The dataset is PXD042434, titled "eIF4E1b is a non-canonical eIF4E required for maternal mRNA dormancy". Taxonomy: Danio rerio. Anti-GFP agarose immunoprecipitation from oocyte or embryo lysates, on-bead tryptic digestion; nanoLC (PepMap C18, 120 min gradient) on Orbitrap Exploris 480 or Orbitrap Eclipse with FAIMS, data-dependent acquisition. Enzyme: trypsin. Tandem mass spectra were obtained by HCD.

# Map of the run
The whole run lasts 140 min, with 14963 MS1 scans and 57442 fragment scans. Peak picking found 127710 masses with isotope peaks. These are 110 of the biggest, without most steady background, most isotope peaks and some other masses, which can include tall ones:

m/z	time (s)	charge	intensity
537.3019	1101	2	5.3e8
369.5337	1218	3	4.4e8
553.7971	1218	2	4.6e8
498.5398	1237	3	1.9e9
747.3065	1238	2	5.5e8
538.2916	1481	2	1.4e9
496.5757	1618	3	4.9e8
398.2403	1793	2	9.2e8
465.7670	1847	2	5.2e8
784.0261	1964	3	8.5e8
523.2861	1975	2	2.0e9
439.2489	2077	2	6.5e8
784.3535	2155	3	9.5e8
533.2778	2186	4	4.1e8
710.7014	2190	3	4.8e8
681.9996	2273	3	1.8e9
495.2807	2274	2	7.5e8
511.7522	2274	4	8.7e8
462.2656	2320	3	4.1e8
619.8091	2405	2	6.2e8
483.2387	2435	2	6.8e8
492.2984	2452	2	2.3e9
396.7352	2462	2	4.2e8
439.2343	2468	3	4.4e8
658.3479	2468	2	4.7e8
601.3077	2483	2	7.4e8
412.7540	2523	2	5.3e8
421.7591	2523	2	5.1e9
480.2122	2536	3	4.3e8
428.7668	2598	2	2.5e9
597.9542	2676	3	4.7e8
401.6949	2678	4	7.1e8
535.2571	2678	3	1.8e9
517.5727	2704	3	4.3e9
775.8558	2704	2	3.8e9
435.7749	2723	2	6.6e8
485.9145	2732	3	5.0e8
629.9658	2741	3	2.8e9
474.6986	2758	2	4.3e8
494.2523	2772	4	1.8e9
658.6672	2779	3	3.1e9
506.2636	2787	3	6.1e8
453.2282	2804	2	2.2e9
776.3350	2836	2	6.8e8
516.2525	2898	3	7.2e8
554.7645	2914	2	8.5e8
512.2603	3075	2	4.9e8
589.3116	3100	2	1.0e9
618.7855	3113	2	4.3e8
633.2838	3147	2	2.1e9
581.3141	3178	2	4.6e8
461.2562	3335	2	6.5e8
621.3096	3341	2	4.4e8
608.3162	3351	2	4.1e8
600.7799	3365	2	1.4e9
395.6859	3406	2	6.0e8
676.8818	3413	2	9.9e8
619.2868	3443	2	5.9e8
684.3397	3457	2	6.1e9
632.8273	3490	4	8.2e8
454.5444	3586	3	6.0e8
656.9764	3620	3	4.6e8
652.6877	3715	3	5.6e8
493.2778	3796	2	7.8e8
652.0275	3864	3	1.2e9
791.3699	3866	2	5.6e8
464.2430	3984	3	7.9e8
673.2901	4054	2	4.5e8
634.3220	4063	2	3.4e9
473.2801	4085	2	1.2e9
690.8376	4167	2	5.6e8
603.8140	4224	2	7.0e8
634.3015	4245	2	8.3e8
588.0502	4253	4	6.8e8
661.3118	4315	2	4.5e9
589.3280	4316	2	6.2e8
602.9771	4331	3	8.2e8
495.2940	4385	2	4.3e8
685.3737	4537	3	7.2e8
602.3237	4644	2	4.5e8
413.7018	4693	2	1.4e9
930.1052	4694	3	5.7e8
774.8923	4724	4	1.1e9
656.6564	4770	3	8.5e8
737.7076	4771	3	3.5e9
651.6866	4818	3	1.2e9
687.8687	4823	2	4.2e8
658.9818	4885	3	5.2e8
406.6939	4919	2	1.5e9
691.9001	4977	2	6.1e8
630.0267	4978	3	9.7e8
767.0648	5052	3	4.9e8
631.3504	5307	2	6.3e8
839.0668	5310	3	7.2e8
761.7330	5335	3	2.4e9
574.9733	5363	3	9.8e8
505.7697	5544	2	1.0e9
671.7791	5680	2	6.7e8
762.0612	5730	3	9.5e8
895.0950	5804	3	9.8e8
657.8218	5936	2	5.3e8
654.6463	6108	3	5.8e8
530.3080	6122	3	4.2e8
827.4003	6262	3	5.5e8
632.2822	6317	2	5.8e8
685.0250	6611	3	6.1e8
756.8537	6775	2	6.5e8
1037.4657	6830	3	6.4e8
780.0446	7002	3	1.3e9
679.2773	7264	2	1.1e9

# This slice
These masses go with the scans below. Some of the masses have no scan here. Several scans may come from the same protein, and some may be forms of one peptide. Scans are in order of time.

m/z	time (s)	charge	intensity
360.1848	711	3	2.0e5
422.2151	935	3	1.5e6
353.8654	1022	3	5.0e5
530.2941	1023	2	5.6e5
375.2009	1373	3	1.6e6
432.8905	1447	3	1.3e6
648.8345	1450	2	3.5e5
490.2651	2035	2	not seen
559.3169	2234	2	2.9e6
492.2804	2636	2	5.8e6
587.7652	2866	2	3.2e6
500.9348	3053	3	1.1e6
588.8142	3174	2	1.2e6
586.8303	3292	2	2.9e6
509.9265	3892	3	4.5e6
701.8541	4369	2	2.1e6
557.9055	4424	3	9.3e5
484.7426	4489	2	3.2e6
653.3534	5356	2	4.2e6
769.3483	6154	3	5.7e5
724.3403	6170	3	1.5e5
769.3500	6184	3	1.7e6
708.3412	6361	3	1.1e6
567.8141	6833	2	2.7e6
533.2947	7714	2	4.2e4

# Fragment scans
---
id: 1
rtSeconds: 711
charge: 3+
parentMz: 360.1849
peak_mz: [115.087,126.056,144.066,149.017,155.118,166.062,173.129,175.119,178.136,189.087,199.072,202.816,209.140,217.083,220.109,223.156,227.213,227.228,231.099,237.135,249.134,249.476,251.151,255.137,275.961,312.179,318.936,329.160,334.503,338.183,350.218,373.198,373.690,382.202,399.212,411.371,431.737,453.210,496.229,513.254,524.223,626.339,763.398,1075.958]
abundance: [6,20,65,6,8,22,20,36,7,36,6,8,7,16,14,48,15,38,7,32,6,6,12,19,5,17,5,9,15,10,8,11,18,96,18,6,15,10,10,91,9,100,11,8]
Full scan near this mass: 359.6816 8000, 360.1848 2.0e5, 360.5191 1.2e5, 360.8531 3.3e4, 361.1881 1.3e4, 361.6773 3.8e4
Identified fragments: 175.119 -> y(1)+; 312.179 -> y(2)+; 399.212 -> y(3)+; 513.254 -> y(4)+; 626.339 -> y(5)+; 763.398 -> y(6)+; 382.202 -> y(6)++; 255.137 -> y(6)+++; 431.737 -> y(7)++; 217.083 -> b(2)+; 453.210 -> b(4)+; 496.229 -> y(4)-NH3+; 373.198 -> y(6)-H2O++; 373.690 -> y(6)-NH3++; 199.072 -> b(2)-H2O+; 189.087 -> a(2)+; 209.140 -> internal VH-CO; 223.156 -> internal HI-CO; 237.135 -> internal VH; 251.151 -> internal HI; 338.183 -> internal TVH; 350.218 -> internal VHI
Candidate: DTVHINSHR
Estimated probability: 0.99
Other contenders: none close

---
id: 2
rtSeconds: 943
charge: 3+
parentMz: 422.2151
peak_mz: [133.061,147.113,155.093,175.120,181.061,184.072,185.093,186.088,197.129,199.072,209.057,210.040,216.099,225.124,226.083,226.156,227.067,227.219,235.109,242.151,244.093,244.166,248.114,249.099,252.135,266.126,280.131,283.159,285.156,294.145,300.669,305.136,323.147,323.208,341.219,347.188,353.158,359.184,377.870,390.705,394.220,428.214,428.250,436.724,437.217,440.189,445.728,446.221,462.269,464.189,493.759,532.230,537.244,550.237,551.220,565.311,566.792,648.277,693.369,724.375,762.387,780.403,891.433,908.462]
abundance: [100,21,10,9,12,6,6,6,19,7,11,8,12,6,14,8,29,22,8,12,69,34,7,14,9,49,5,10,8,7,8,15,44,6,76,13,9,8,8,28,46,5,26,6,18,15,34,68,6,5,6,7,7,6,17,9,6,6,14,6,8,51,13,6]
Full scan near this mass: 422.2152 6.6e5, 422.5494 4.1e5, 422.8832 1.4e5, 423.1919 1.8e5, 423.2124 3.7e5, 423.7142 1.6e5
Identified fragments: 147.113 -> y(1)+; 244.166 -> y(2)+; 341.219 -> y(3)+; 428.250 -> y(4)+; 565.311 -> y(5)+; 283.159 -> y(5)++; 693.369 -> y(7)+; 347.188 -> y(7)++; 780.403 -> y(8)+; 390.705 -> y(8)++; 908.462 -> y(9)+; 244.093 -> b(2)+; 226.156 -> y(2)-H2O+; 323.208 -> y(3)-H2O+; 762.387 -> y(8)-H2O+; 891.433 -> y(9)-NH3+; 445.728 -> y(9)-H2O++; 446.221 -> y(9)-NH3++; 566.792 -> y(11)-NH3++; 226.083 -> b(2)-H2O+; 227.067 -> b(2)-NH3+; 216.099 -> a(2)+; 185.093 -> internal SP; 242.151 -> internal QI; 266.126 -> internal GAH; 353.158 -> internal SGAH
Candidate: DQIQSGAHSPPK
Estimated probability: 0.99
Other contenders: none close

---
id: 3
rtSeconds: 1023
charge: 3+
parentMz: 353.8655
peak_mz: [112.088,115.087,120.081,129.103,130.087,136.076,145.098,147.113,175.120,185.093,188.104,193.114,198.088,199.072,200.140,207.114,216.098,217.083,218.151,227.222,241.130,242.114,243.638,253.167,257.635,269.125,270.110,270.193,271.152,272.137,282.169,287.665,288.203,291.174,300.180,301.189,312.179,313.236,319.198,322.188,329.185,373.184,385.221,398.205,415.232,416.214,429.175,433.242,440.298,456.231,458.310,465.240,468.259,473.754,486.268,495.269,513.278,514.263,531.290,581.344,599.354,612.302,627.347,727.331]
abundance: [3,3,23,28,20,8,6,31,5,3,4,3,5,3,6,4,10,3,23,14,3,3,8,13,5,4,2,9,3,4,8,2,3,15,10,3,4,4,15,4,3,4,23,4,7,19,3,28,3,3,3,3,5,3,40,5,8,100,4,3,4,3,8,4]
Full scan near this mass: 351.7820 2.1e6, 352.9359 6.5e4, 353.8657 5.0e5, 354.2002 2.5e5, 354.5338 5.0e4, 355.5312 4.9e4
Identified fragments: 147.113 -> y(1)+; 218.151 -> y(2)+; 319.198 -> y(3)+; 433.242 -> y(4)+; 473.754 -> y(8)++; 270.193 -> b(2)+; 385.221 -> b(3)+; 193.114 -> b(3)++; 514.263 -> b(4)+; 257.635 -> b(4)++; 627.347 -> b(5)+; 129.103 -> y(1)-H2O+; 130.087 -> y(1)-NH3+; 200.140 -> y(2)-H2O+; 301.189 -> y(3)-H2O+; 415.232 -> y(4)-H2O+; 416.214 -> y(4)-NH3+; 329.185 -> y(6)-H2O++; 465.240 -> y(8)-NH3++; 253.167 -> b(2)-NH3+; 486.268 -> a(4)+; 599.354 -> a(5)+; 188.104 -> internal NT-CO; 198.088 -> internal NT-H2O; 216.098 -> internal NT; 272.137 -> internal RD; 112.088 -> immonium R-NH3
Candidate: LRDEINTAK
Estimated probability: 0.99
Other contenders: none close

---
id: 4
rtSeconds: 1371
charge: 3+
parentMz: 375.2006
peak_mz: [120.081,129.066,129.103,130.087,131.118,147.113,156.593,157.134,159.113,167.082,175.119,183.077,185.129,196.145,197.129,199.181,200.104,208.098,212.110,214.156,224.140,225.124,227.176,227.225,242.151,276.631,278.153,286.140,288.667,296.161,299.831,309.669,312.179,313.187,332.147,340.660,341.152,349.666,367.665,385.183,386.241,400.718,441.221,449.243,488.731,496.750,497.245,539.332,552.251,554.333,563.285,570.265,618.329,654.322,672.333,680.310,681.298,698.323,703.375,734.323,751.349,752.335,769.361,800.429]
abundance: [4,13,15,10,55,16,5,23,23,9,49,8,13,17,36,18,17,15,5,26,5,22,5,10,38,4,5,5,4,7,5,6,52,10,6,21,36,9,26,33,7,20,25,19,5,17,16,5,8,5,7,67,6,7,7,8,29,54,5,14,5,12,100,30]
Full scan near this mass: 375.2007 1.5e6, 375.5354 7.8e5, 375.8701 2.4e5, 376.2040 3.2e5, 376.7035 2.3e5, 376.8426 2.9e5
Identified fragments: 175.119 -> y(1)+; 312.179 -> y(2)+; 156.593 -> y(2)++; 441.221 -> y(3)+; 570.265 -> y(4)+; 698.323 -> y(5)+; 349.666 -> y(5)++; 769.361 -> y(6)+; 385.183 -> y(6)++; 242.151 -> b(2)+; 554.333 -> b(5)+; 212.110 -> y(3)-H2O++; 552.251 -> y(4)-H2O+; 276.631 -> y(4)-H2O++; 680.310 -> y(5)-H2O+; 681.298 -> y(5)-NH3+; 340.660 -> y(5)-H2O++; 341.152 -> y(5)-NH3++; 751.349 -> y(6)-H2O+; 752.335 -> y(6)-NH3+; 496.750 -> y(8)-H2O++; 497.245 -> y(8)-NH3++; 224.140 -> b(2)-H2O+; 225.124 -> b(2)-NH3+; 214.156 -> a(2)+; 157.134 -> internal IA-CO; 185.129 -> internal IA; 200.104 -> internal AQ; 313.187 -> internal QIA
Candidate: LQIAQEEHR
Estimated probability: 0.99
Other contenders: none close

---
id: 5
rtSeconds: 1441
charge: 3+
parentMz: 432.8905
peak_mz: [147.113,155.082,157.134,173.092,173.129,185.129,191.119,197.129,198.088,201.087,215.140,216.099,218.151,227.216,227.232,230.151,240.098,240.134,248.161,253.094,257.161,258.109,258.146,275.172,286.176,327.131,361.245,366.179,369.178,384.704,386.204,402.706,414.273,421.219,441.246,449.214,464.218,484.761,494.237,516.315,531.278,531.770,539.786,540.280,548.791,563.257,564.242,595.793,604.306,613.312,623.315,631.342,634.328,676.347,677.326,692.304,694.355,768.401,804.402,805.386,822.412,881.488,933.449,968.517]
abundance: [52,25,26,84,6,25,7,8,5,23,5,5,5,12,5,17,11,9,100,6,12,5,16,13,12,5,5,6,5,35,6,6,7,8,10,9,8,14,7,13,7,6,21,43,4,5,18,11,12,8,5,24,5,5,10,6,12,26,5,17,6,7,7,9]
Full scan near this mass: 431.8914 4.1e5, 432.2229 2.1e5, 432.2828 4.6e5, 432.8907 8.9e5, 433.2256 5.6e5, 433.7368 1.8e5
Identified fragments: 147.113 -> y(1)+; 275.172 -> y(2)+; 516.315 -> y(4)+; 631.342 -> y(5)+; 768.401 -> y(6)+; 384.704 -> y(6)++; 881.488 -> y(7)+; 441.246 -> y(7)++; 968.517 -> y(8)+; 484.761 -> y(8)++; 548.791 -> y(9)++; 613.312 -> y(10)++; 201.087 -> b(2)+; 257.161 -> y(2)-H2O+; 258.146 -> y(2)-NH3+; 386.204 -> y(3)-NH3+; 539.786 -> y(9)-H2O++; 540.280 -> y(9)-NH3++; 604.306 -> y(10)-H2O++; 173.092 -> a(2)+; 198.088 -> internal QS-H2O; 216.099 -> internal QS; 240.098 -> internal EQ-H2O; 253.094 -> internal HD; 258.109 -> internal EQ; 366.179 -> internal LHD; 494.237 -> internal HDLQ
Candidate: AEQSLHDLQQK
Estimated probability: 0.99
Other contenders: none close

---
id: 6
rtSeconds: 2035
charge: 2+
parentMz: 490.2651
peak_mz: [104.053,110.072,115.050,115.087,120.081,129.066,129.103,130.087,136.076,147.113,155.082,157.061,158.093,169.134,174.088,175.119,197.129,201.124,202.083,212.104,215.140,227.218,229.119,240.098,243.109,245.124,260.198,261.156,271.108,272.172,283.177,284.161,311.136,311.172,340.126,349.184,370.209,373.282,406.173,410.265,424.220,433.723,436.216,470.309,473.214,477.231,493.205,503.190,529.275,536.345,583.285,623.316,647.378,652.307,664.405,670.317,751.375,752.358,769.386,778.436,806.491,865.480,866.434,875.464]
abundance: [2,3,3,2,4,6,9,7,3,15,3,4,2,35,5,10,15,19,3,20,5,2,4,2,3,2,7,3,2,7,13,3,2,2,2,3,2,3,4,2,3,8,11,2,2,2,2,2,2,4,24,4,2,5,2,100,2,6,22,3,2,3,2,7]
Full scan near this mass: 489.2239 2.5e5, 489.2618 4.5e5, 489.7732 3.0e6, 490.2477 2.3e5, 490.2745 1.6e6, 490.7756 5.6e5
Identified fragments: 147.113 -> y(1)+; 260.198 -> y(2)+; 373.282 -> y(3)+; 536.345 -> y(4)+; 664.405 -> y(5)+; 865.480 -> y(7)+; 202.083 -> b(2)+; 129.103 -> y(1)-H2O+; 130.087 -> y(1)-NH3+; 647.378 -> y(5)-NH3+; 174.088 -> a(2)+; 136.076 -> immonium Y
Candidate: NSNQYIIK
Estimated probability: 0.90
Other contenders: none close
Further peaks fit a co-eluting peptide: GGPVSFSSSR, charge 2, m/z 490.74; its peaks: 115.050 -> b(2)+; 175.119 -> y(1)+; 212.104 -> b(3)+; 311.172 -> b(4)+; 349.184 -> y(3)+; 436.216 -> y(4)+; 583.285 -> y(5)+; 670.317 -> y(6)+; 769.386 -> y(7)+; 866.434 -> y(8)+

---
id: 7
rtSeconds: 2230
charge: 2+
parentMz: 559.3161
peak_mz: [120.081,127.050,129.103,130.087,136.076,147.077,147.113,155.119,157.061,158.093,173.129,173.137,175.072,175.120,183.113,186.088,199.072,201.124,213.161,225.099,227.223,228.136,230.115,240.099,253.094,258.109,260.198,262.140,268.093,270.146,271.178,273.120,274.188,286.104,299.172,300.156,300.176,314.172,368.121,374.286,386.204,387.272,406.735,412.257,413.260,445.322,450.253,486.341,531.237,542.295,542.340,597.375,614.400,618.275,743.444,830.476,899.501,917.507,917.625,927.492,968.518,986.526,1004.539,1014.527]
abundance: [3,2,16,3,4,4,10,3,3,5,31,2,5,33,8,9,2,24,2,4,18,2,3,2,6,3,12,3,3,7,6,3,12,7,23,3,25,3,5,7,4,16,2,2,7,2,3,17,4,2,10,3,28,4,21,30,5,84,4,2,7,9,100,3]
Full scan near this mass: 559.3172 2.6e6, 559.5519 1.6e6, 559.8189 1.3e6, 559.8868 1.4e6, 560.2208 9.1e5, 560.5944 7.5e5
Identified fragments: 175.120 -> y(1)+; 274.188 -> y(2)+; 387.272 -> y(3)+; 486.341 -> y(4)+; 614.400 -> y(5)+; 743.444 -> y(6)+; 830.476 -> y(7)+; 917.507 -> y(8)+; 1004.539 -> y(9)+; 201.124 -> b(2)+; 158.093 -> y(1)-NH3+; 597.375 -> y(5)-NH3+; 406.735 -> y(7)-H2O++; 899.501 -> y(8)-H2O+; 450.253 -> y(8)-H2O++; 986.526 -> y(9)-H2O+; 183.113 -> b(2)-H2O+; 270.146 -> b(3)-H2O+; 173.129 -> a(2)+; 147.077 -> internal SS-CO; 157.061 -> internal SS-H2O; 175.072 -> internal SS; 213.161 -> internal VI; 228.136 -> internal QV; 230.115 -> internal EQ-CO; 240.099 -> internal EQ-H2O; 258.109 -> internal EQ
Candidate: ISSSEQVIVR
Estimated probability: 0.99
Other contenders: none close

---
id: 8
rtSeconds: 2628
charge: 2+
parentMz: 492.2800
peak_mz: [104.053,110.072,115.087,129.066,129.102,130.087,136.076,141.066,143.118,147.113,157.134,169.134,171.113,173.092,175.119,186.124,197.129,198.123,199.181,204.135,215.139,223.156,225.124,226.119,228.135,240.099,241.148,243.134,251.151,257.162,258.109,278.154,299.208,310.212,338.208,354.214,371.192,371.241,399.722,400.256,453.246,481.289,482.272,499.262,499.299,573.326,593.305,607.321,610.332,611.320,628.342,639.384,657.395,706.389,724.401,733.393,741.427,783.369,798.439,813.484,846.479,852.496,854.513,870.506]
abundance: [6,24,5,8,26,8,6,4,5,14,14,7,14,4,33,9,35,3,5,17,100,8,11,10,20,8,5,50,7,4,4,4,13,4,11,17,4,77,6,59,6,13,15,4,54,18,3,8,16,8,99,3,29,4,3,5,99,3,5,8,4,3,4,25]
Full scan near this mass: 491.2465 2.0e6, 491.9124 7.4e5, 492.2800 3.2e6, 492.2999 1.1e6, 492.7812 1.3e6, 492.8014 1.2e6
Identified fragments: 175.119 -> y(1)+; 371.241 -> y(3)+; 499.299 -> y(4)+; 628.342 -> y(5)+; 741.427 -> y(6)+; 854.513 -> y(7)+; 243.134 -> b(2)+; 257.162 -> y(2)-NH3+; 354.214 -> y(3)-NH3+; 481.289 -> y(4)-H2O+; 482.272 -> y(4)-NH3+; 610.332 -> y(5)-H2O+; 611.320 -> y(5)-NH3+; 724.401 -> y(6)-NH3+; 225.124 -> b(2)-H2O+; 338.208 -> b(3)-H2O+; 215.139 -> a(2)+; 169.134 -> internal PV-CO; 197.129 -> internal PV; 198.123 -> internal QP-CO; 226.119 -> internal QP; 240.099 -> internal EQ-H2O; 258.109 -> internal EQ; 371.192 -> internal LEQ
Candidate: ELLEQPVR
Estimated probability: 0.99
Other contenders: none close
Further peaks fit a co-eluting peptide: IGGVGTVPVGK, charge 2, m/z 492.30; its peaks: 147.113 -> y(1)+; 171.113 -> b(2)+; 204.135 -> y(2)+; 228.135 -> b(3)+; 400.256 -> y(4)+; 657.395 -> y(7)+; 813.484 -> y(9)+; 870.506 -> y(10)+

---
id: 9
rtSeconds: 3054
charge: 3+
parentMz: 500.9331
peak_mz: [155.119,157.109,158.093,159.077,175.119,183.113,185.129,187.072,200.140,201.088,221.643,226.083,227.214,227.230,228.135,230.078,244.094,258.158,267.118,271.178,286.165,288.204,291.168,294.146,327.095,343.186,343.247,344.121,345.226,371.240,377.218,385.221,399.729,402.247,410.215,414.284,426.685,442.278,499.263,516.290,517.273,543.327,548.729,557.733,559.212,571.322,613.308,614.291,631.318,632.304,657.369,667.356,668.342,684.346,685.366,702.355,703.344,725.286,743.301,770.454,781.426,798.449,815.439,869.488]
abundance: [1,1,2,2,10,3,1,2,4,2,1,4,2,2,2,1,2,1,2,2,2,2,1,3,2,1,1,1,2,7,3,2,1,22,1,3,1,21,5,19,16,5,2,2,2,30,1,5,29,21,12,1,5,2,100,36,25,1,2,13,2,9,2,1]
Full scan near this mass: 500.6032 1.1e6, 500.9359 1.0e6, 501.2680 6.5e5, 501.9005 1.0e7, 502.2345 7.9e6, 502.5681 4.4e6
Identified fragments: 175.119 -> y(1)+; 288.204 -> y(2)+; 345.226 -> y(3)+; 402.247 -> y(4)+; 516.290 -> y(5)+; 631.318 -> y(6)+; 702.355 -> y(7)+; 815.439 -> y(8)+; 258.158 -> b(2)+; 371.240 -> b(3)+; 442.278 -> b(4)+; 221.643 -> b(4)++; 571.322 -> b(5)+; 286.165 -> b(5)++; 685.366 -> b(6)+; 343.186 -> b(6)++; 798.449 -> b(7)+; 399.729 -> b(7)++; 869.488 -> b(8)+; 157.109 -> y(1)-H2O+; 158.093 -> y(1)-NH3+; 271.178 -> y(2)-NH3+; 385.221 -> y(4)-NH3+; 499.263 -> y(5)-NH3+; 613.308 -> y(6)-H2O+; 614.291 -> y(6)-NH3+; 684.346 -> y(7)-H2O+; 667.356 -> b(6)-H2O+; 668.342 -> b(6)-NH3+; 781.426 -> b(7)-NH3+; 343.247 -> a(3)+; 414.284 -> a(4)+; 543.327 -> a(5)+; 657.369 -> a(6)+; 770.454 -> a(7)+; 159.077 -> internal AD-CO; 185.129 -> internal LA; 187.072 -> internal AD; 200.140 -> internal NI-CO; 201.088 -> internal AE; 226.083 -> internal EN-H2O; 228.135 -> internal NI; 230.078 -> internal DN; 244.094 -> internal EN; 344.121 -> internal DNGG
Candidate: RTLAENIADNGGIR via the M+1 peak
Estimated probability: 0.90
Other contenders: none close

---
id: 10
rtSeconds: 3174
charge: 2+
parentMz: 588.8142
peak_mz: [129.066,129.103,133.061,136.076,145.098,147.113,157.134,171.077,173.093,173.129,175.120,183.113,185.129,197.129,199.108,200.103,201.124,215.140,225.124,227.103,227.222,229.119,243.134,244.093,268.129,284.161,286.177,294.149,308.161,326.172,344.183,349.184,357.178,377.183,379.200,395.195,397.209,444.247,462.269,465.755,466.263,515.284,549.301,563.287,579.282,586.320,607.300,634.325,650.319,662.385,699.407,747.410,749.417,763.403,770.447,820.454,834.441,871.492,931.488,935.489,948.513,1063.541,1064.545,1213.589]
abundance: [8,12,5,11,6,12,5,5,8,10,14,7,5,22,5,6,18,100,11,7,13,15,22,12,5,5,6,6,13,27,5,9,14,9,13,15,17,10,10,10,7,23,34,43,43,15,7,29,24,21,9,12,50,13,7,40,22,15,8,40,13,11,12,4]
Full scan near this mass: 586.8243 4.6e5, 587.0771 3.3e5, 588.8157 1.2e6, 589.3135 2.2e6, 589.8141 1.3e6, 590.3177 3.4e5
Identified fragments: 175.120 -> y(1)+; 349.184 -> y(3)+; 462.269 -> y(4)+; 549.301 -> y(5)+; 662.385 -> y(6)+; 749.417 -> y(7)+; 820.454 -> y(8)+; 948.513 -> y(9)+; 1063.541 -> y(10)+; 229.119 -> b(2)+; 357.178 -> b(3)+; 931.488 -> y(9)-NH3+; 465.755 -> y(9)-H2O++; 201.124 -> a(2)+; 1064.545 -> y(10)+ isotope
Candidate: LDQASLSLSSR
Estimated probability: 0.99
Other contenders: none close
Further peaks fit a co-eluting peptide: EITSLAPSTMK, charge 2, m/z 589.31; its peaks: 147.113 -> y(1)+; 243.134 -> b(2)+; 344.183 -> b(3)+; 379.200 -> y(3)+; 563.287 -> y(5)+; 634.325 -> y(6)+; 747.410 -> y(7)+; 834.441 -> y(8)+; 935.489 -> y(9)+

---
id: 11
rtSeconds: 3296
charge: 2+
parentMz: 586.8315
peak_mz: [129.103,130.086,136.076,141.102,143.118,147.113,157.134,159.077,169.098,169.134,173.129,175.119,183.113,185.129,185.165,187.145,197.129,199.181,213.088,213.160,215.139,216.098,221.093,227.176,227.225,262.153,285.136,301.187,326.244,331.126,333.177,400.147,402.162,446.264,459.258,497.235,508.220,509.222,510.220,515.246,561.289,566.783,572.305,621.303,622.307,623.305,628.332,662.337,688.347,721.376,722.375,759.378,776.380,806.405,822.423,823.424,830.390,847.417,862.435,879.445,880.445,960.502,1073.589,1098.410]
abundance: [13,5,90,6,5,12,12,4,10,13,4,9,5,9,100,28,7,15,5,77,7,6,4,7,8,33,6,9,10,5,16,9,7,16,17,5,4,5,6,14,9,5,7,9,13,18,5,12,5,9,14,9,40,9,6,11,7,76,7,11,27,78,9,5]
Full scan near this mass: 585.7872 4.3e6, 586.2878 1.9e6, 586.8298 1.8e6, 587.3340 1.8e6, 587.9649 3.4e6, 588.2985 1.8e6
Identified fragments: 147.113 -> y(1)+; 333.177 -> y(3)+; 446.264 -> y(4)+; 561.289 -> y(5)+; 662.337 -> y(6)+; 776.380 -> y(7)+; 847.417 -> y(8)+; 960.502 -> y(9)+; 1073.589 -> y(10)+; 213.160 -> b(2)+; 326.244 -> b(3)+; 129.103 -> y(1)-H2O+; 130.086 -> y(1)-NH3+; 830.390 -> y(8)-NH3+; 185.165 -> a(2)+; 157.134 -> internal LA-CO; 185.129 -> internal LA; 199.181 -> internal LL-CO; 216.098 -> internal NT; 227.176 -> internal LL; 331.126 -> internal NTD; 402.162 -> internal ANTD
Candidate: VLLANTDIADK
Estimated probability: 0.99
Other contenders: none close

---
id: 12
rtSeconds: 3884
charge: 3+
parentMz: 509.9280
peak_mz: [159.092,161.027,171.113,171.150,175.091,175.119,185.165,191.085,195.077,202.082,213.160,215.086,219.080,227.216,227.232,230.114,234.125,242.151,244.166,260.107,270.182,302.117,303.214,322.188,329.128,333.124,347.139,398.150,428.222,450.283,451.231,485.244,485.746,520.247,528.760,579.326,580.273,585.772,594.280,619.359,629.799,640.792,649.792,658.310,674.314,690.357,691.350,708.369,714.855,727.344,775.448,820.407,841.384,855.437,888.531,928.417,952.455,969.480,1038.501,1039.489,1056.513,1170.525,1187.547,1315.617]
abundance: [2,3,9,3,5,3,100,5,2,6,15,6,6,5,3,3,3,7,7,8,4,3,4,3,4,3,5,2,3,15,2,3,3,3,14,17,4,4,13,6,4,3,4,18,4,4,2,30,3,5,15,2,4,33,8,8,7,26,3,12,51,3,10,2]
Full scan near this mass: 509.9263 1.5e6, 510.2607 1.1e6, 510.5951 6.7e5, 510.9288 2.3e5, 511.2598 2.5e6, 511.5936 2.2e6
Identified fragments: 303.214 -> y(2)+; 450.283 -> y(3)+; 579.326 -> y(4)+; 708.369 -> y(5)+; 855.437 -> y(6)+; 428.222 -> y(6)++; 969.480 -> y(7)+; 485.244 -> y(7)++; 1056.513 -> y(8)+; 528.760 -> y(8)++; 1187.547 -> y(9)+; 594.280 -> y(9)++; 629.799 -> y(10)++; 1315.617 -> y(11)+; 658.310 -> y(11)++; 714.855 -> y(12)++; 213.160 -> b(2)+; 270.182 -> b(3)+; 820.407 -> b(8)+; 690.357 -> y(5)-H2O+; 952.455 -> y(7)-NH3+; 1038.501 -> y(8)-H2O+; 1039.489 -> y(8)-NH3+; 520.247 -> y(8)-NH3++; 1170.525 -> y(9)-NH3+; 585.772 -> y(9)-NH3++; 649.792 -> y(11)-NH3++; 185.165 -> a(2)+; 171.113 -> internal IG; 191.085 -> internal MS-CO; 202.082 -> internal SN; 219.080 -> internal MS; 242.151 -> internal IGA; 260.107 -> internal GAM; 333.124 -> internal MSN; 347.139 -> internal GAMS
Candidate: VIGAMSNFEEFRK
Estimated probability: 0.99
Other contenders: none close

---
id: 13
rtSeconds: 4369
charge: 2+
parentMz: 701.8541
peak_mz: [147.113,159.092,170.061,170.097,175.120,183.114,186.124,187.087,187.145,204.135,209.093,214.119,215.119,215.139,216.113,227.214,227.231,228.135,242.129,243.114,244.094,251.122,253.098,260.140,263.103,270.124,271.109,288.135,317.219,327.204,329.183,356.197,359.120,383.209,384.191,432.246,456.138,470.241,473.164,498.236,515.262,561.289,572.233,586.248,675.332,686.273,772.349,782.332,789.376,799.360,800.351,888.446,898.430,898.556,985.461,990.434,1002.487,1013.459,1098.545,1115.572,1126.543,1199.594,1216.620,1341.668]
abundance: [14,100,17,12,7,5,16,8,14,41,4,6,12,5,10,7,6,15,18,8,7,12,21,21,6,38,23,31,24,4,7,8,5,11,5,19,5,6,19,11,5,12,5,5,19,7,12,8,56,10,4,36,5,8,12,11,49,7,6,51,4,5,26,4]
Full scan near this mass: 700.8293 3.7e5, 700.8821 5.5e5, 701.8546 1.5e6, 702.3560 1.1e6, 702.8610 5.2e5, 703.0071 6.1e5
Identified fragments: 147.113 -> y(1)+; 204.135 -> y(2)+; 317.219 -> y(3)+; 432.246 -> y(4)+; 561.289 -> y(5)+; 675.332 -> y(6)+; 789.376 -> y(7)+; 888.446 -> y(8)+; 1002.487 -> y(9)+; 1115.572 -> y(10)+; 1216.620 -> y(11)+; 288.135 -> b(2)+; 515.262 -> b(4)+; 186.124 -> y(2)-H2O+; 772.349 -> y(7)-NH3+; 985.461 -> y(9)-NH3+; 1098.545 -> y(10)-NH3+; 1199.594 -> y(11)-NH3+; 270.124 -> b(2)-H2O+; 383.209 -> b(3)-H2O+; 498.236 -> b(4)-NH3+; 260.140 -> a(2)+; 187.145 -> internal TL-CO; 214.119 -> internal NV; 215.139 -> internal TL; 228.135 -> internal LN; 244.094 -> internal NE; 327.204 -> internal LNV; 329.183 -> internal TLN; 359.120 -> internal NED; 473.164 -> internal NNED; 159.092 -> immonium W
Candidate: WTLNVNNEDIGK
Estimated probability: 0.99
Other contenders: none close

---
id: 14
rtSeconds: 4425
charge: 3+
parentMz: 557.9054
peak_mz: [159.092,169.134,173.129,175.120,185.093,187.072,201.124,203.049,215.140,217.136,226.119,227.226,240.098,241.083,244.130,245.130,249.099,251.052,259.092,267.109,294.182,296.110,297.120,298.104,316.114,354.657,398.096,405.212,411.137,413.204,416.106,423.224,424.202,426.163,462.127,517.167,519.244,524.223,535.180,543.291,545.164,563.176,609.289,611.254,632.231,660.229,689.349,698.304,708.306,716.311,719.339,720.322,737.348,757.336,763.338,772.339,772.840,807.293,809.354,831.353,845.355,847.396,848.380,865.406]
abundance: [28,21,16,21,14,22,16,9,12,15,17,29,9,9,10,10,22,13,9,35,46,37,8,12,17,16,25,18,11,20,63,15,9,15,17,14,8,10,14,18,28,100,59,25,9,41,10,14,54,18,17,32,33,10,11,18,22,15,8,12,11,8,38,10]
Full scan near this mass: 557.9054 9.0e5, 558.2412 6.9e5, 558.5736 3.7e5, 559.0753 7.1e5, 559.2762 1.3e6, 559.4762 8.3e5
Identified fragments: 294.182 -> y(2)+; 423.224 -> y(3)+; 609.289 -> y(5)+; 737.348 -> y(6)+; 865.406 -> y(7)+; 267.109 -> b(2)+; 416.106 -> b(3)+; 563.176 -> b(4)+; 660.229 -> b(5)+; 807.293 -> b(6)+; 405.212 -> y(3)-H2O+; 719.339 -> y(6)-H2O+; 720.322 -> y(6)-NH3+; 847.396 -> y(7)-H2O+; 848.380 -> y(7)-NH3+; 424.202 -> y(7)-H2O++; 249.099 -> b(2)-H2O+; 398.096 -> b(3)-H2O+; 545.164 -> b(4)-H2O+; 535.180 -> a(4)+; 632.231 -> a(5)+; 187.072 -> internal GE; 217.136 -> internal FP-CO; 241.083 -> internal EE-H2O; 245.130 -> internal FP; 259.092 -> internal EE; 298.104 -> internal GEE-H2O; 316.114 -> internal GEE
Candidate: EHC[+45.9877]FPFQQGEEFK
Estimated probability: 0.90
Other contenders: none close

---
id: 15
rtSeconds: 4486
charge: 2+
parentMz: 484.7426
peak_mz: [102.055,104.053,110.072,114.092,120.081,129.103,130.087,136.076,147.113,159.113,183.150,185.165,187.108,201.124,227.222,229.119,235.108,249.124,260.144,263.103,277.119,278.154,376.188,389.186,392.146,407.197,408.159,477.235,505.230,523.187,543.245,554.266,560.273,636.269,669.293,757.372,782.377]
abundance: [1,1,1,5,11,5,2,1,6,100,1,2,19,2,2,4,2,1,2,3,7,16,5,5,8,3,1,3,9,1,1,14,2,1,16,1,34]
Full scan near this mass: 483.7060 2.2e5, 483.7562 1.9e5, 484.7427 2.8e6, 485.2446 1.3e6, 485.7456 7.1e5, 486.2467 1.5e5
Identified fragments: 147.113 -> y(1)+; 278.154 -> y(2)+; 407.197 -> y(3)+; 554.266 -> y(4)+; 669.293 -> y(5)+; 782.377 -> y(6)+; 187.108 -> b(2)+; 129.103 -> y(1)-H2O+; 130.087 -> y(1)-NH3+; 260.144 -> y(2)-H2O+; 389.186 -> y(3)-H2O+; 159.113 -> a(2)+; 201.124 -> internal LD-CO; 229.119 -> internal LD; 235.108 -> internal DF-CO; 249.124 -> internal FE-CO; 263.103 -> internal DF; 277.119 -> internal FE; 376.188 -> internal LDF; 392.146 -> internal DFE; 408.159 -> internal FEM; 505.230 -> internal LDFE; 523.187 -> internal DFEM; 102.055 -> immonium E; 104.053 -> immonium M; 120.081 -> immonium F
Candidate: SVLDFEMK
Estimated probability: 0.99
Other contenders: none close

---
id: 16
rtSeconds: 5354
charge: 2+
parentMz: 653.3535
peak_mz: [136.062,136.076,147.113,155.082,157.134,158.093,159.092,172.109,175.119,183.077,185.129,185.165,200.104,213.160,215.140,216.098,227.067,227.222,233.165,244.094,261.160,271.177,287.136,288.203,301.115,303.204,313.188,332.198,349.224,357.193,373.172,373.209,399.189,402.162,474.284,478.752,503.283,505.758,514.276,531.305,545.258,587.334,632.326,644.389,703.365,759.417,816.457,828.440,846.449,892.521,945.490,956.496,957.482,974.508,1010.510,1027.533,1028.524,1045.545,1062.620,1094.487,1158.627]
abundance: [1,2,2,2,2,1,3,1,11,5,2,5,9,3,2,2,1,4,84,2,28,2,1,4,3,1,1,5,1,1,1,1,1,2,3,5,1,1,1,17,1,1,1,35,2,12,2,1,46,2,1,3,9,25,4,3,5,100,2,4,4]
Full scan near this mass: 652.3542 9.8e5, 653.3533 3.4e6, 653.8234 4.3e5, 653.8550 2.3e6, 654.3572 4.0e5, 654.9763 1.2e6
Identified fragments: 175.119 -> y(1)+; 288.203 -> y(2)+; 474.284 -> y(3)+; 531.305 -> y(4)+; 644.389 -> y(5)+; 759.417 -> y(6)+; 846.449 -> y(7)+; 974.508 -> y(8)+; 1045.545 -> y(9)+; 1158.627 -> y(10)+; 261.160 -> b(2)+; 332.198 -> b(3)+; 158.093 -> y(1)-NH3+; 271.177 -> y(2)-NH3+; 514.276 -> y(4)-NH3+; 828.440 -> y(7)-H2O+; 956.496 -> y(8)-H2O+; 957.482 -> y(8)-NH3+; 478.752 -> y(8)-H2O++; 1027.533 -> y(9)-H2O+; 1028.524 -> y(9)-NH3+; 233.165 -> a(2)+; 157.134 -> internal IA-CO; 172.109 -> internal AQ-CO; 185.129 -> internal IA; 200.104 -> internal AQ; 216.098 -> internal QS; 287.136 -> internal AQS; 313.188 -> internal IAQ; 357.193 -> internal IGW; 373.172 -> internal SDIG; 402.162 -> internal AQSD; 159.092 -> immonium W
Candidate: FIAQSDIGWLR
Estimated probability: 0.99
Other contenders: none close

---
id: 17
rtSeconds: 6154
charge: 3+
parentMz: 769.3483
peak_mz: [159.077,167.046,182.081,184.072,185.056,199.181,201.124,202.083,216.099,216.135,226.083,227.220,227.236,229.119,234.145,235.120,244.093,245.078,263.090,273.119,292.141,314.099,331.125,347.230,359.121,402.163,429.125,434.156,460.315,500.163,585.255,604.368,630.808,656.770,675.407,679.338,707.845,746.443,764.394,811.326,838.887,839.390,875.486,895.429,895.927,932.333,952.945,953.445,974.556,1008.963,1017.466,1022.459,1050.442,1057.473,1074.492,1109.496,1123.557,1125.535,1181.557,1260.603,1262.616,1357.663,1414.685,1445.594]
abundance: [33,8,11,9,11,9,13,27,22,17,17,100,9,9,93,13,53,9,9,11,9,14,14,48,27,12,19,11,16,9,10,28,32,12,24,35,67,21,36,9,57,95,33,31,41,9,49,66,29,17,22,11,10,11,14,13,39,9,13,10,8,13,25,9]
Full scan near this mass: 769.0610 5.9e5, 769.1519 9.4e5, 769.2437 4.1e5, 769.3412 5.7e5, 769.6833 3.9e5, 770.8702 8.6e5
Identified fragments: 234.145 -> y(2)+; 347.230 -> y(3)+; 460.315 -> y(4)+; 604.368 -> y(6)+; 675.407 -> y(7)+; 746.443 -> y(8)+; 875.486 -> y(9)+; 974.556 -> y(10)+; 1123.557 -> y(11)+; 1260.603 -> y(12)+; 630.808 -> y(12)++; 1357.663 -> y(13)+; 679.338 -> y(13)++; 1414.685 -> y(14)+; 707.845 -> y(14)++; 764.394 -> y(15)++; 838.887 -> y(16)++; 895.429 -> y(17)++; 952.945 -> y(18)++; 1017.466 -> y(19)++; 1074.492 -> y(20)++; 159.077 -> b(2)+; 273.119 -> b(3)+; 402.163 -> b(4)+; 216.135 -> y(2)-H2O+; 1109.496 -> y(21)-NH3++; 500.163 -> b(5)-NH3+; 184.072 -> internal SN-H2O; 201.124 -> internal SI; 202.083 -> internal SN; 216.099 -> internal AGS; 226.083 -> internal NE-H2O; 229.119 -> internal DL; 235.120 -> internal PH; 244.093 -> internal NE; 245.078 -> internal ED; 263.090 -> internal LC[+45.9877]; 292.141 -> internal GPH; 331.125 -> internal SNE; 359.121 -> internal NED; 839.390 -> y(16)++ isotope; 895.927 -> y(17)++ isotope; 953.445 -> y(18)++ isotope
Candidate: ASNEDLC[+45.9877]LGPHC[+45.9877]VEAAGSILSK
Estimated probability: 0.90
Other contenders: none close

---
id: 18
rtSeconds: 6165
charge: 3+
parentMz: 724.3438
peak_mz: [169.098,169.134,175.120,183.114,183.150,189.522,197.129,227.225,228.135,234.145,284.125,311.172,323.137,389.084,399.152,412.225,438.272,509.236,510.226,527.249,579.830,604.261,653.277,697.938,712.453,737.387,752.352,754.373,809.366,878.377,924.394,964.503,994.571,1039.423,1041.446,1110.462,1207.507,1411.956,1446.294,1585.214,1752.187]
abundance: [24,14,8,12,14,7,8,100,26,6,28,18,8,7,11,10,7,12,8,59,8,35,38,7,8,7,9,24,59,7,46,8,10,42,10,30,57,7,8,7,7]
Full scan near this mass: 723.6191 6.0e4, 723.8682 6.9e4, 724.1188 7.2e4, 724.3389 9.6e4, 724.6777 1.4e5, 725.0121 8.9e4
Identified fragments: 175.120 -> y(1)+; 653.277 -> y(5)+; 752.352 -> y(6)+; 809.366 -> y(7)+; 924.394 -> y(8)+; 1039.423 -> y(9)+; 1110.462 -> y(10)+; 1207.507 -> y(11)+; 604.261 -> y(11)++; 228.135 -> b(2)+; 754.373 -> b(7)+; 964.503 -> b(9)+; 169.098 -> internal PA; 169.134 -> internal PV-CO; 197.129 -> internal PV; 284.125 -> internal PAD; 311.172 -> internal NPV; 399.152 -> internal PADN[+0.9840]; 527.249 -> internal PVNTD
Candidate: LNPVNTDPLPADN[+0.9840]GVSELC[+45.9877]R
Estimated probability: 0.90
Other contenders: none close

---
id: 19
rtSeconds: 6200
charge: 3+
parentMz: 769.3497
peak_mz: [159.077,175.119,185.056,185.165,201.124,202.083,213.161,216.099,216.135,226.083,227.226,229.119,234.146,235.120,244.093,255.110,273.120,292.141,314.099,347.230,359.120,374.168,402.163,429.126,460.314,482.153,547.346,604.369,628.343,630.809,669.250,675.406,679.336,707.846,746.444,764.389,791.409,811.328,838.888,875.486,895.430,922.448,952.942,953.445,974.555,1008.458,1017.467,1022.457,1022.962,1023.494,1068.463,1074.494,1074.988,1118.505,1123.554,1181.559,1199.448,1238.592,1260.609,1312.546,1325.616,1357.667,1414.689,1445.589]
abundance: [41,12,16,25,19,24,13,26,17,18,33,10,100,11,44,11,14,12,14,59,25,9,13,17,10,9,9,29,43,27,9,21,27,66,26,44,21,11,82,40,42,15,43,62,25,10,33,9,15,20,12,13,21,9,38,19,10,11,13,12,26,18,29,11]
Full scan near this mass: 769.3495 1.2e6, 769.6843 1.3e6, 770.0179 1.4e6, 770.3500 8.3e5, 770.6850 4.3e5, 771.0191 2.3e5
Same precursor as scan 17. Shared peaks include scan 17's y(14)+, y(14)++, y(15)++, y(16)++, y(17)++, y(18)++, y(19)++ and y(20)++.
Identified fragments: 234.146 -> y(2)+; 347.230 -> y(3)+; 460.314 -> y(4)+; 547.346 -> y(5)+; 604.369 -> y(6)+; 675.406 -> y(7)+; 746.444 -> y(8)+; 875.486 -> y(9)+; 974.555 -> y(10)+; 1123.554 -> y(11)+; 1260.609 -> y(12)+; 630.809 -> y(12)++; 1357.667 -> y(13)+; 679.336 -> y(13)++; 1414.689 -> y(14)+; 707.846 -> y(14)++; 764.389 -> y(15)++; 838.888 -> y(16)++; 895.430 -> y(17)++; 952.942 -> y(18)++; 1017.467 -> y(19)++; 1074.494 -> y(20)++; 159.077 -> b(2)+; 273.120 -> b(3)+; 402.163 -> b(4)+; 216.135 -> y(2)-H2O+; 1008.458 -> y(19)-H2O++; 255.110 -> b(3)-H2O+; 374.168 -> a(4)+; 201.124 -> internal SI; 202.083 -> internal SN; 216.099 -> internal AGS; 226.083 -> internal NE-H2O; 229.119 -> internal DL; 235.120 -> internal PH; 244.093 -> internal NE; 292.141 -> internal GPH; 359.120 -> internal NED; 953.445 -> y(18)++ isotope; 1074.988 -> y(20)++ isotope
Candidate: ASNEDLC[+45.9877]LGPHC[+45.9877]VEAAGSILSK
Estimated probability: 0.90
Other contenders: none close

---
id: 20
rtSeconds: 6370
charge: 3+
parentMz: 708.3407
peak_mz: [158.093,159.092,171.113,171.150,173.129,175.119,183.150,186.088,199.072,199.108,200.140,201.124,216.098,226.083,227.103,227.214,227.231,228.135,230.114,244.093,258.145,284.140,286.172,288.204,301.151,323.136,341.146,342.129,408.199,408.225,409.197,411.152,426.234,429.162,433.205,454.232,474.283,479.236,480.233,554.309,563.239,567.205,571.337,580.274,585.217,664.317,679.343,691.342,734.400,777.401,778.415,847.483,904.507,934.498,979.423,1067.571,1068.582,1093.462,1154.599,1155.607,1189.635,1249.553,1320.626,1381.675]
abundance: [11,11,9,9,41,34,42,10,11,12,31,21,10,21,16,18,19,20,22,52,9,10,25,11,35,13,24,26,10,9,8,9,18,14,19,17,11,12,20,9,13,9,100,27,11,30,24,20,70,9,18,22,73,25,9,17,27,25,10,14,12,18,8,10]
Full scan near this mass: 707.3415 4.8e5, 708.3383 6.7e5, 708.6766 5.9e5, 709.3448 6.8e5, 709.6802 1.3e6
Identified fragments: 175.119 -> y(1)+; 288.204 -> y(2)+; 474.283 -> y(3)+; 571.337 -> y(4)+; 286.172 -> y(4)++; 734.400 -> y(5)+; 847.483 -> y(6)+; 904.507 -> y(7)+; 1067.571 -> y(8)+; 1154.599 -> y(9)+; 244.093 -> b(2)+; 341.146 -> b(3)+; 454.232 -> b(4)+; 158.093 -> y(1)-NH3+; 554.309 -> y(4)-NH3+; 226.083 -> b(2)-H2O+; 323.136 -> b(3)-H2O+; 216.098 -> a(2)+; 426.234 -> a(4)+; 171.113 -> internal GI; 199.108 -> internal PE-CO; 227.103 -> internal PE; 284.140 -> internal PW; 342.129 -> internal PED; 429.162 -> internal PEDS; 159.092 -> immonium W; 1155.607 -> y(9)+ isotope
Candidate: ENPIPEDSSSYGIYPWLR
Estimated probability: 0.99
Other contenders: none close

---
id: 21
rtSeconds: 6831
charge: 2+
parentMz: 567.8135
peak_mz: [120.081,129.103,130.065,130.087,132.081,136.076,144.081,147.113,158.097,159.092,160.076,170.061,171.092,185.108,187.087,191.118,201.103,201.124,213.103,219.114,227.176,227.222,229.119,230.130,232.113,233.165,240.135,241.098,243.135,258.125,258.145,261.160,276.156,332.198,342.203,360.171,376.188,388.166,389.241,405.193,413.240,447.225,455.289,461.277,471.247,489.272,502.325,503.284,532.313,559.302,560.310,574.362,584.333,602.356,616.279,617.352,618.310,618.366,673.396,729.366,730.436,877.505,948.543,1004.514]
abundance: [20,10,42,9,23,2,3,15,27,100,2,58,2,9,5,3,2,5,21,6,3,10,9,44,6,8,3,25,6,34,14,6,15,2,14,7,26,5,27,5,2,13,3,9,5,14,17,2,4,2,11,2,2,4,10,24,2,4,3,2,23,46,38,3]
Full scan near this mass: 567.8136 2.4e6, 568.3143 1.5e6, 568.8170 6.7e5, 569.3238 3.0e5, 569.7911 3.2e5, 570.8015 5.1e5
Identified fragments: 147.113 -> y(1)+; 276.156 -> y(2)+; 389.241 -> y(3)+; 502.325 -> y(4)+; 617.352 -> y(5)+; 730.436 -> y(6)+; 877.505 -> y(7)+; 948.543 -> y(8)+; 258.125 -> b(2)+; 405.193 -> b(3)+; 129.103 -> y(1)-H2O+; 130.087 -> y(1)-NH3+; 258.145 -> y(2)-H2O+; 230.130 -> a(2)+; 559.302 -> precursor-NH3++; 191.118 -> internal AF-CO; 201.124 -> internal ID-CO; 219.114 -> internal AF; 227.176 -> internal IL; 229.119 -> internal ID; 233.165 -> internal FI-CO; 243.135 -> internal LE; 261.160 -> internal FI; 332.198 -> internal AFI; 342.203 -> internal IDI; 376.188 -> internal FID; 447.225 -> internal AFID; 455.289 -> internal IDIL; 471.247 -> internal DILE; 489.272 -> internal FIDI; 120.081 -> immonium F; 159.092 -> immonium W
Candidate: WAFIDILEK
Estimated probability: 0.99
Other contenders: none close

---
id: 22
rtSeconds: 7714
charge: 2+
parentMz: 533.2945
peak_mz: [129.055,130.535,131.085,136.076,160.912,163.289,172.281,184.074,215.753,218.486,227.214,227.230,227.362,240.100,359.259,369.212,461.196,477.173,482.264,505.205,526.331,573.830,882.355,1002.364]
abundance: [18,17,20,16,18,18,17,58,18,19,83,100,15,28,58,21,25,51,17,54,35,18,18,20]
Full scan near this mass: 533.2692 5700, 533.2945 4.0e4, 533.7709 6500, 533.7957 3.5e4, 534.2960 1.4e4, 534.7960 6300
Identified fragments: none
Candidate: none found

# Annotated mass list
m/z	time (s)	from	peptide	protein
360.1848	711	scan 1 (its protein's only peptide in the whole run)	DTVHINSHR	si:dkey-16l2.16 (rests on one peptide)
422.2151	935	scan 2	DQIQSGAHSPPK	phex
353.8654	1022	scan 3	LRDEINTAK	stim1a
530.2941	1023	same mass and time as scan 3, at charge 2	LRDEINTAK	stim1a
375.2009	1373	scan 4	LQIAQEEHR	stim1a
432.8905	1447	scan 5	AEQSLHDLQQK	stim1a
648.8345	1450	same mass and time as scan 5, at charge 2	AEQSLHDLQQK	stim1a
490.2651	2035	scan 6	NSNQYIIK	phex
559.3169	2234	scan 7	ISSSEQVIVR	phex
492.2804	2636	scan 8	ELLEQPVR	phex
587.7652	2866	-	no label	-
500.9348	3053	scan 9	RTLAENIADNGGIR via the M+1 peak	phex
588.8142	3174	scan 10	LDQASLSLSSR	phex
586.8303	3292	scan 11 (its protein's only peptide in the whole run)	VLLANTDIADK	ciapin1 (rests on one peptide)
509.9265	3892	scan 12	VIGAMSNFEEFRK	phex
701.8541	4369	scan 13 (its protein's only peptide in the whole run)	WTLNVNNEDIGK	wu:fc14d01 (rests on one peptide)
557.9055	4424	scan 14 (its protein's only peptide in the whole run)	EHC[+45.9877]FPFQQGEEFK	lgals2b (rests on one peptide)
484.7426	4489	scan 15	SVLDFEMK	phex
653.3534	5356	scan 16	FIAQSDIGWLR	phex
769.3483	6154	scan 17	ASNEDLC[+45.9877]LGPHC[+45.9877]VEAAGSILSK	phex
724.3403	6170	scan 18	LNPVNTDPLPADN[+0.9840]GVSELC[+45.9877]R	stim1a
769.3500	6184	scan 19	ASNEDLC[+45.9877]LGPHC[+45.9877]VEAAGSILSK	phex
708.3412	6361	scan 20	ENPIPEDSSSYGIYPWLR	phex
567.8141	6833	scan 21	WAFIDILEK	phex
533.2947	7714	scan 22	no label	-

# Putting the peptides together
- Scans 2, 6, 7, 8, 9, 10, 12, 15, 16, 17, 19, 20 and 21: 12 peptides of Phosphate-regulating neutral endopeptidase PHEX isoform X1 (phex, A0AC58IPQ3). These scans cover residues 46-67, 89-106, 115-122, 211-229, 270-277, 329-338, 440-448, 508-518, 634-647, 699-710 and 713-725 of its 745 residues.
- Scans 3, 4, 5 and 18: 4 peptides of Stromal interaction molecule 1a isoform X1 (stim1a, A0A8M2BKP3). These scans cover residues 25-44, 248-267 and 280-288 of its 808 residues.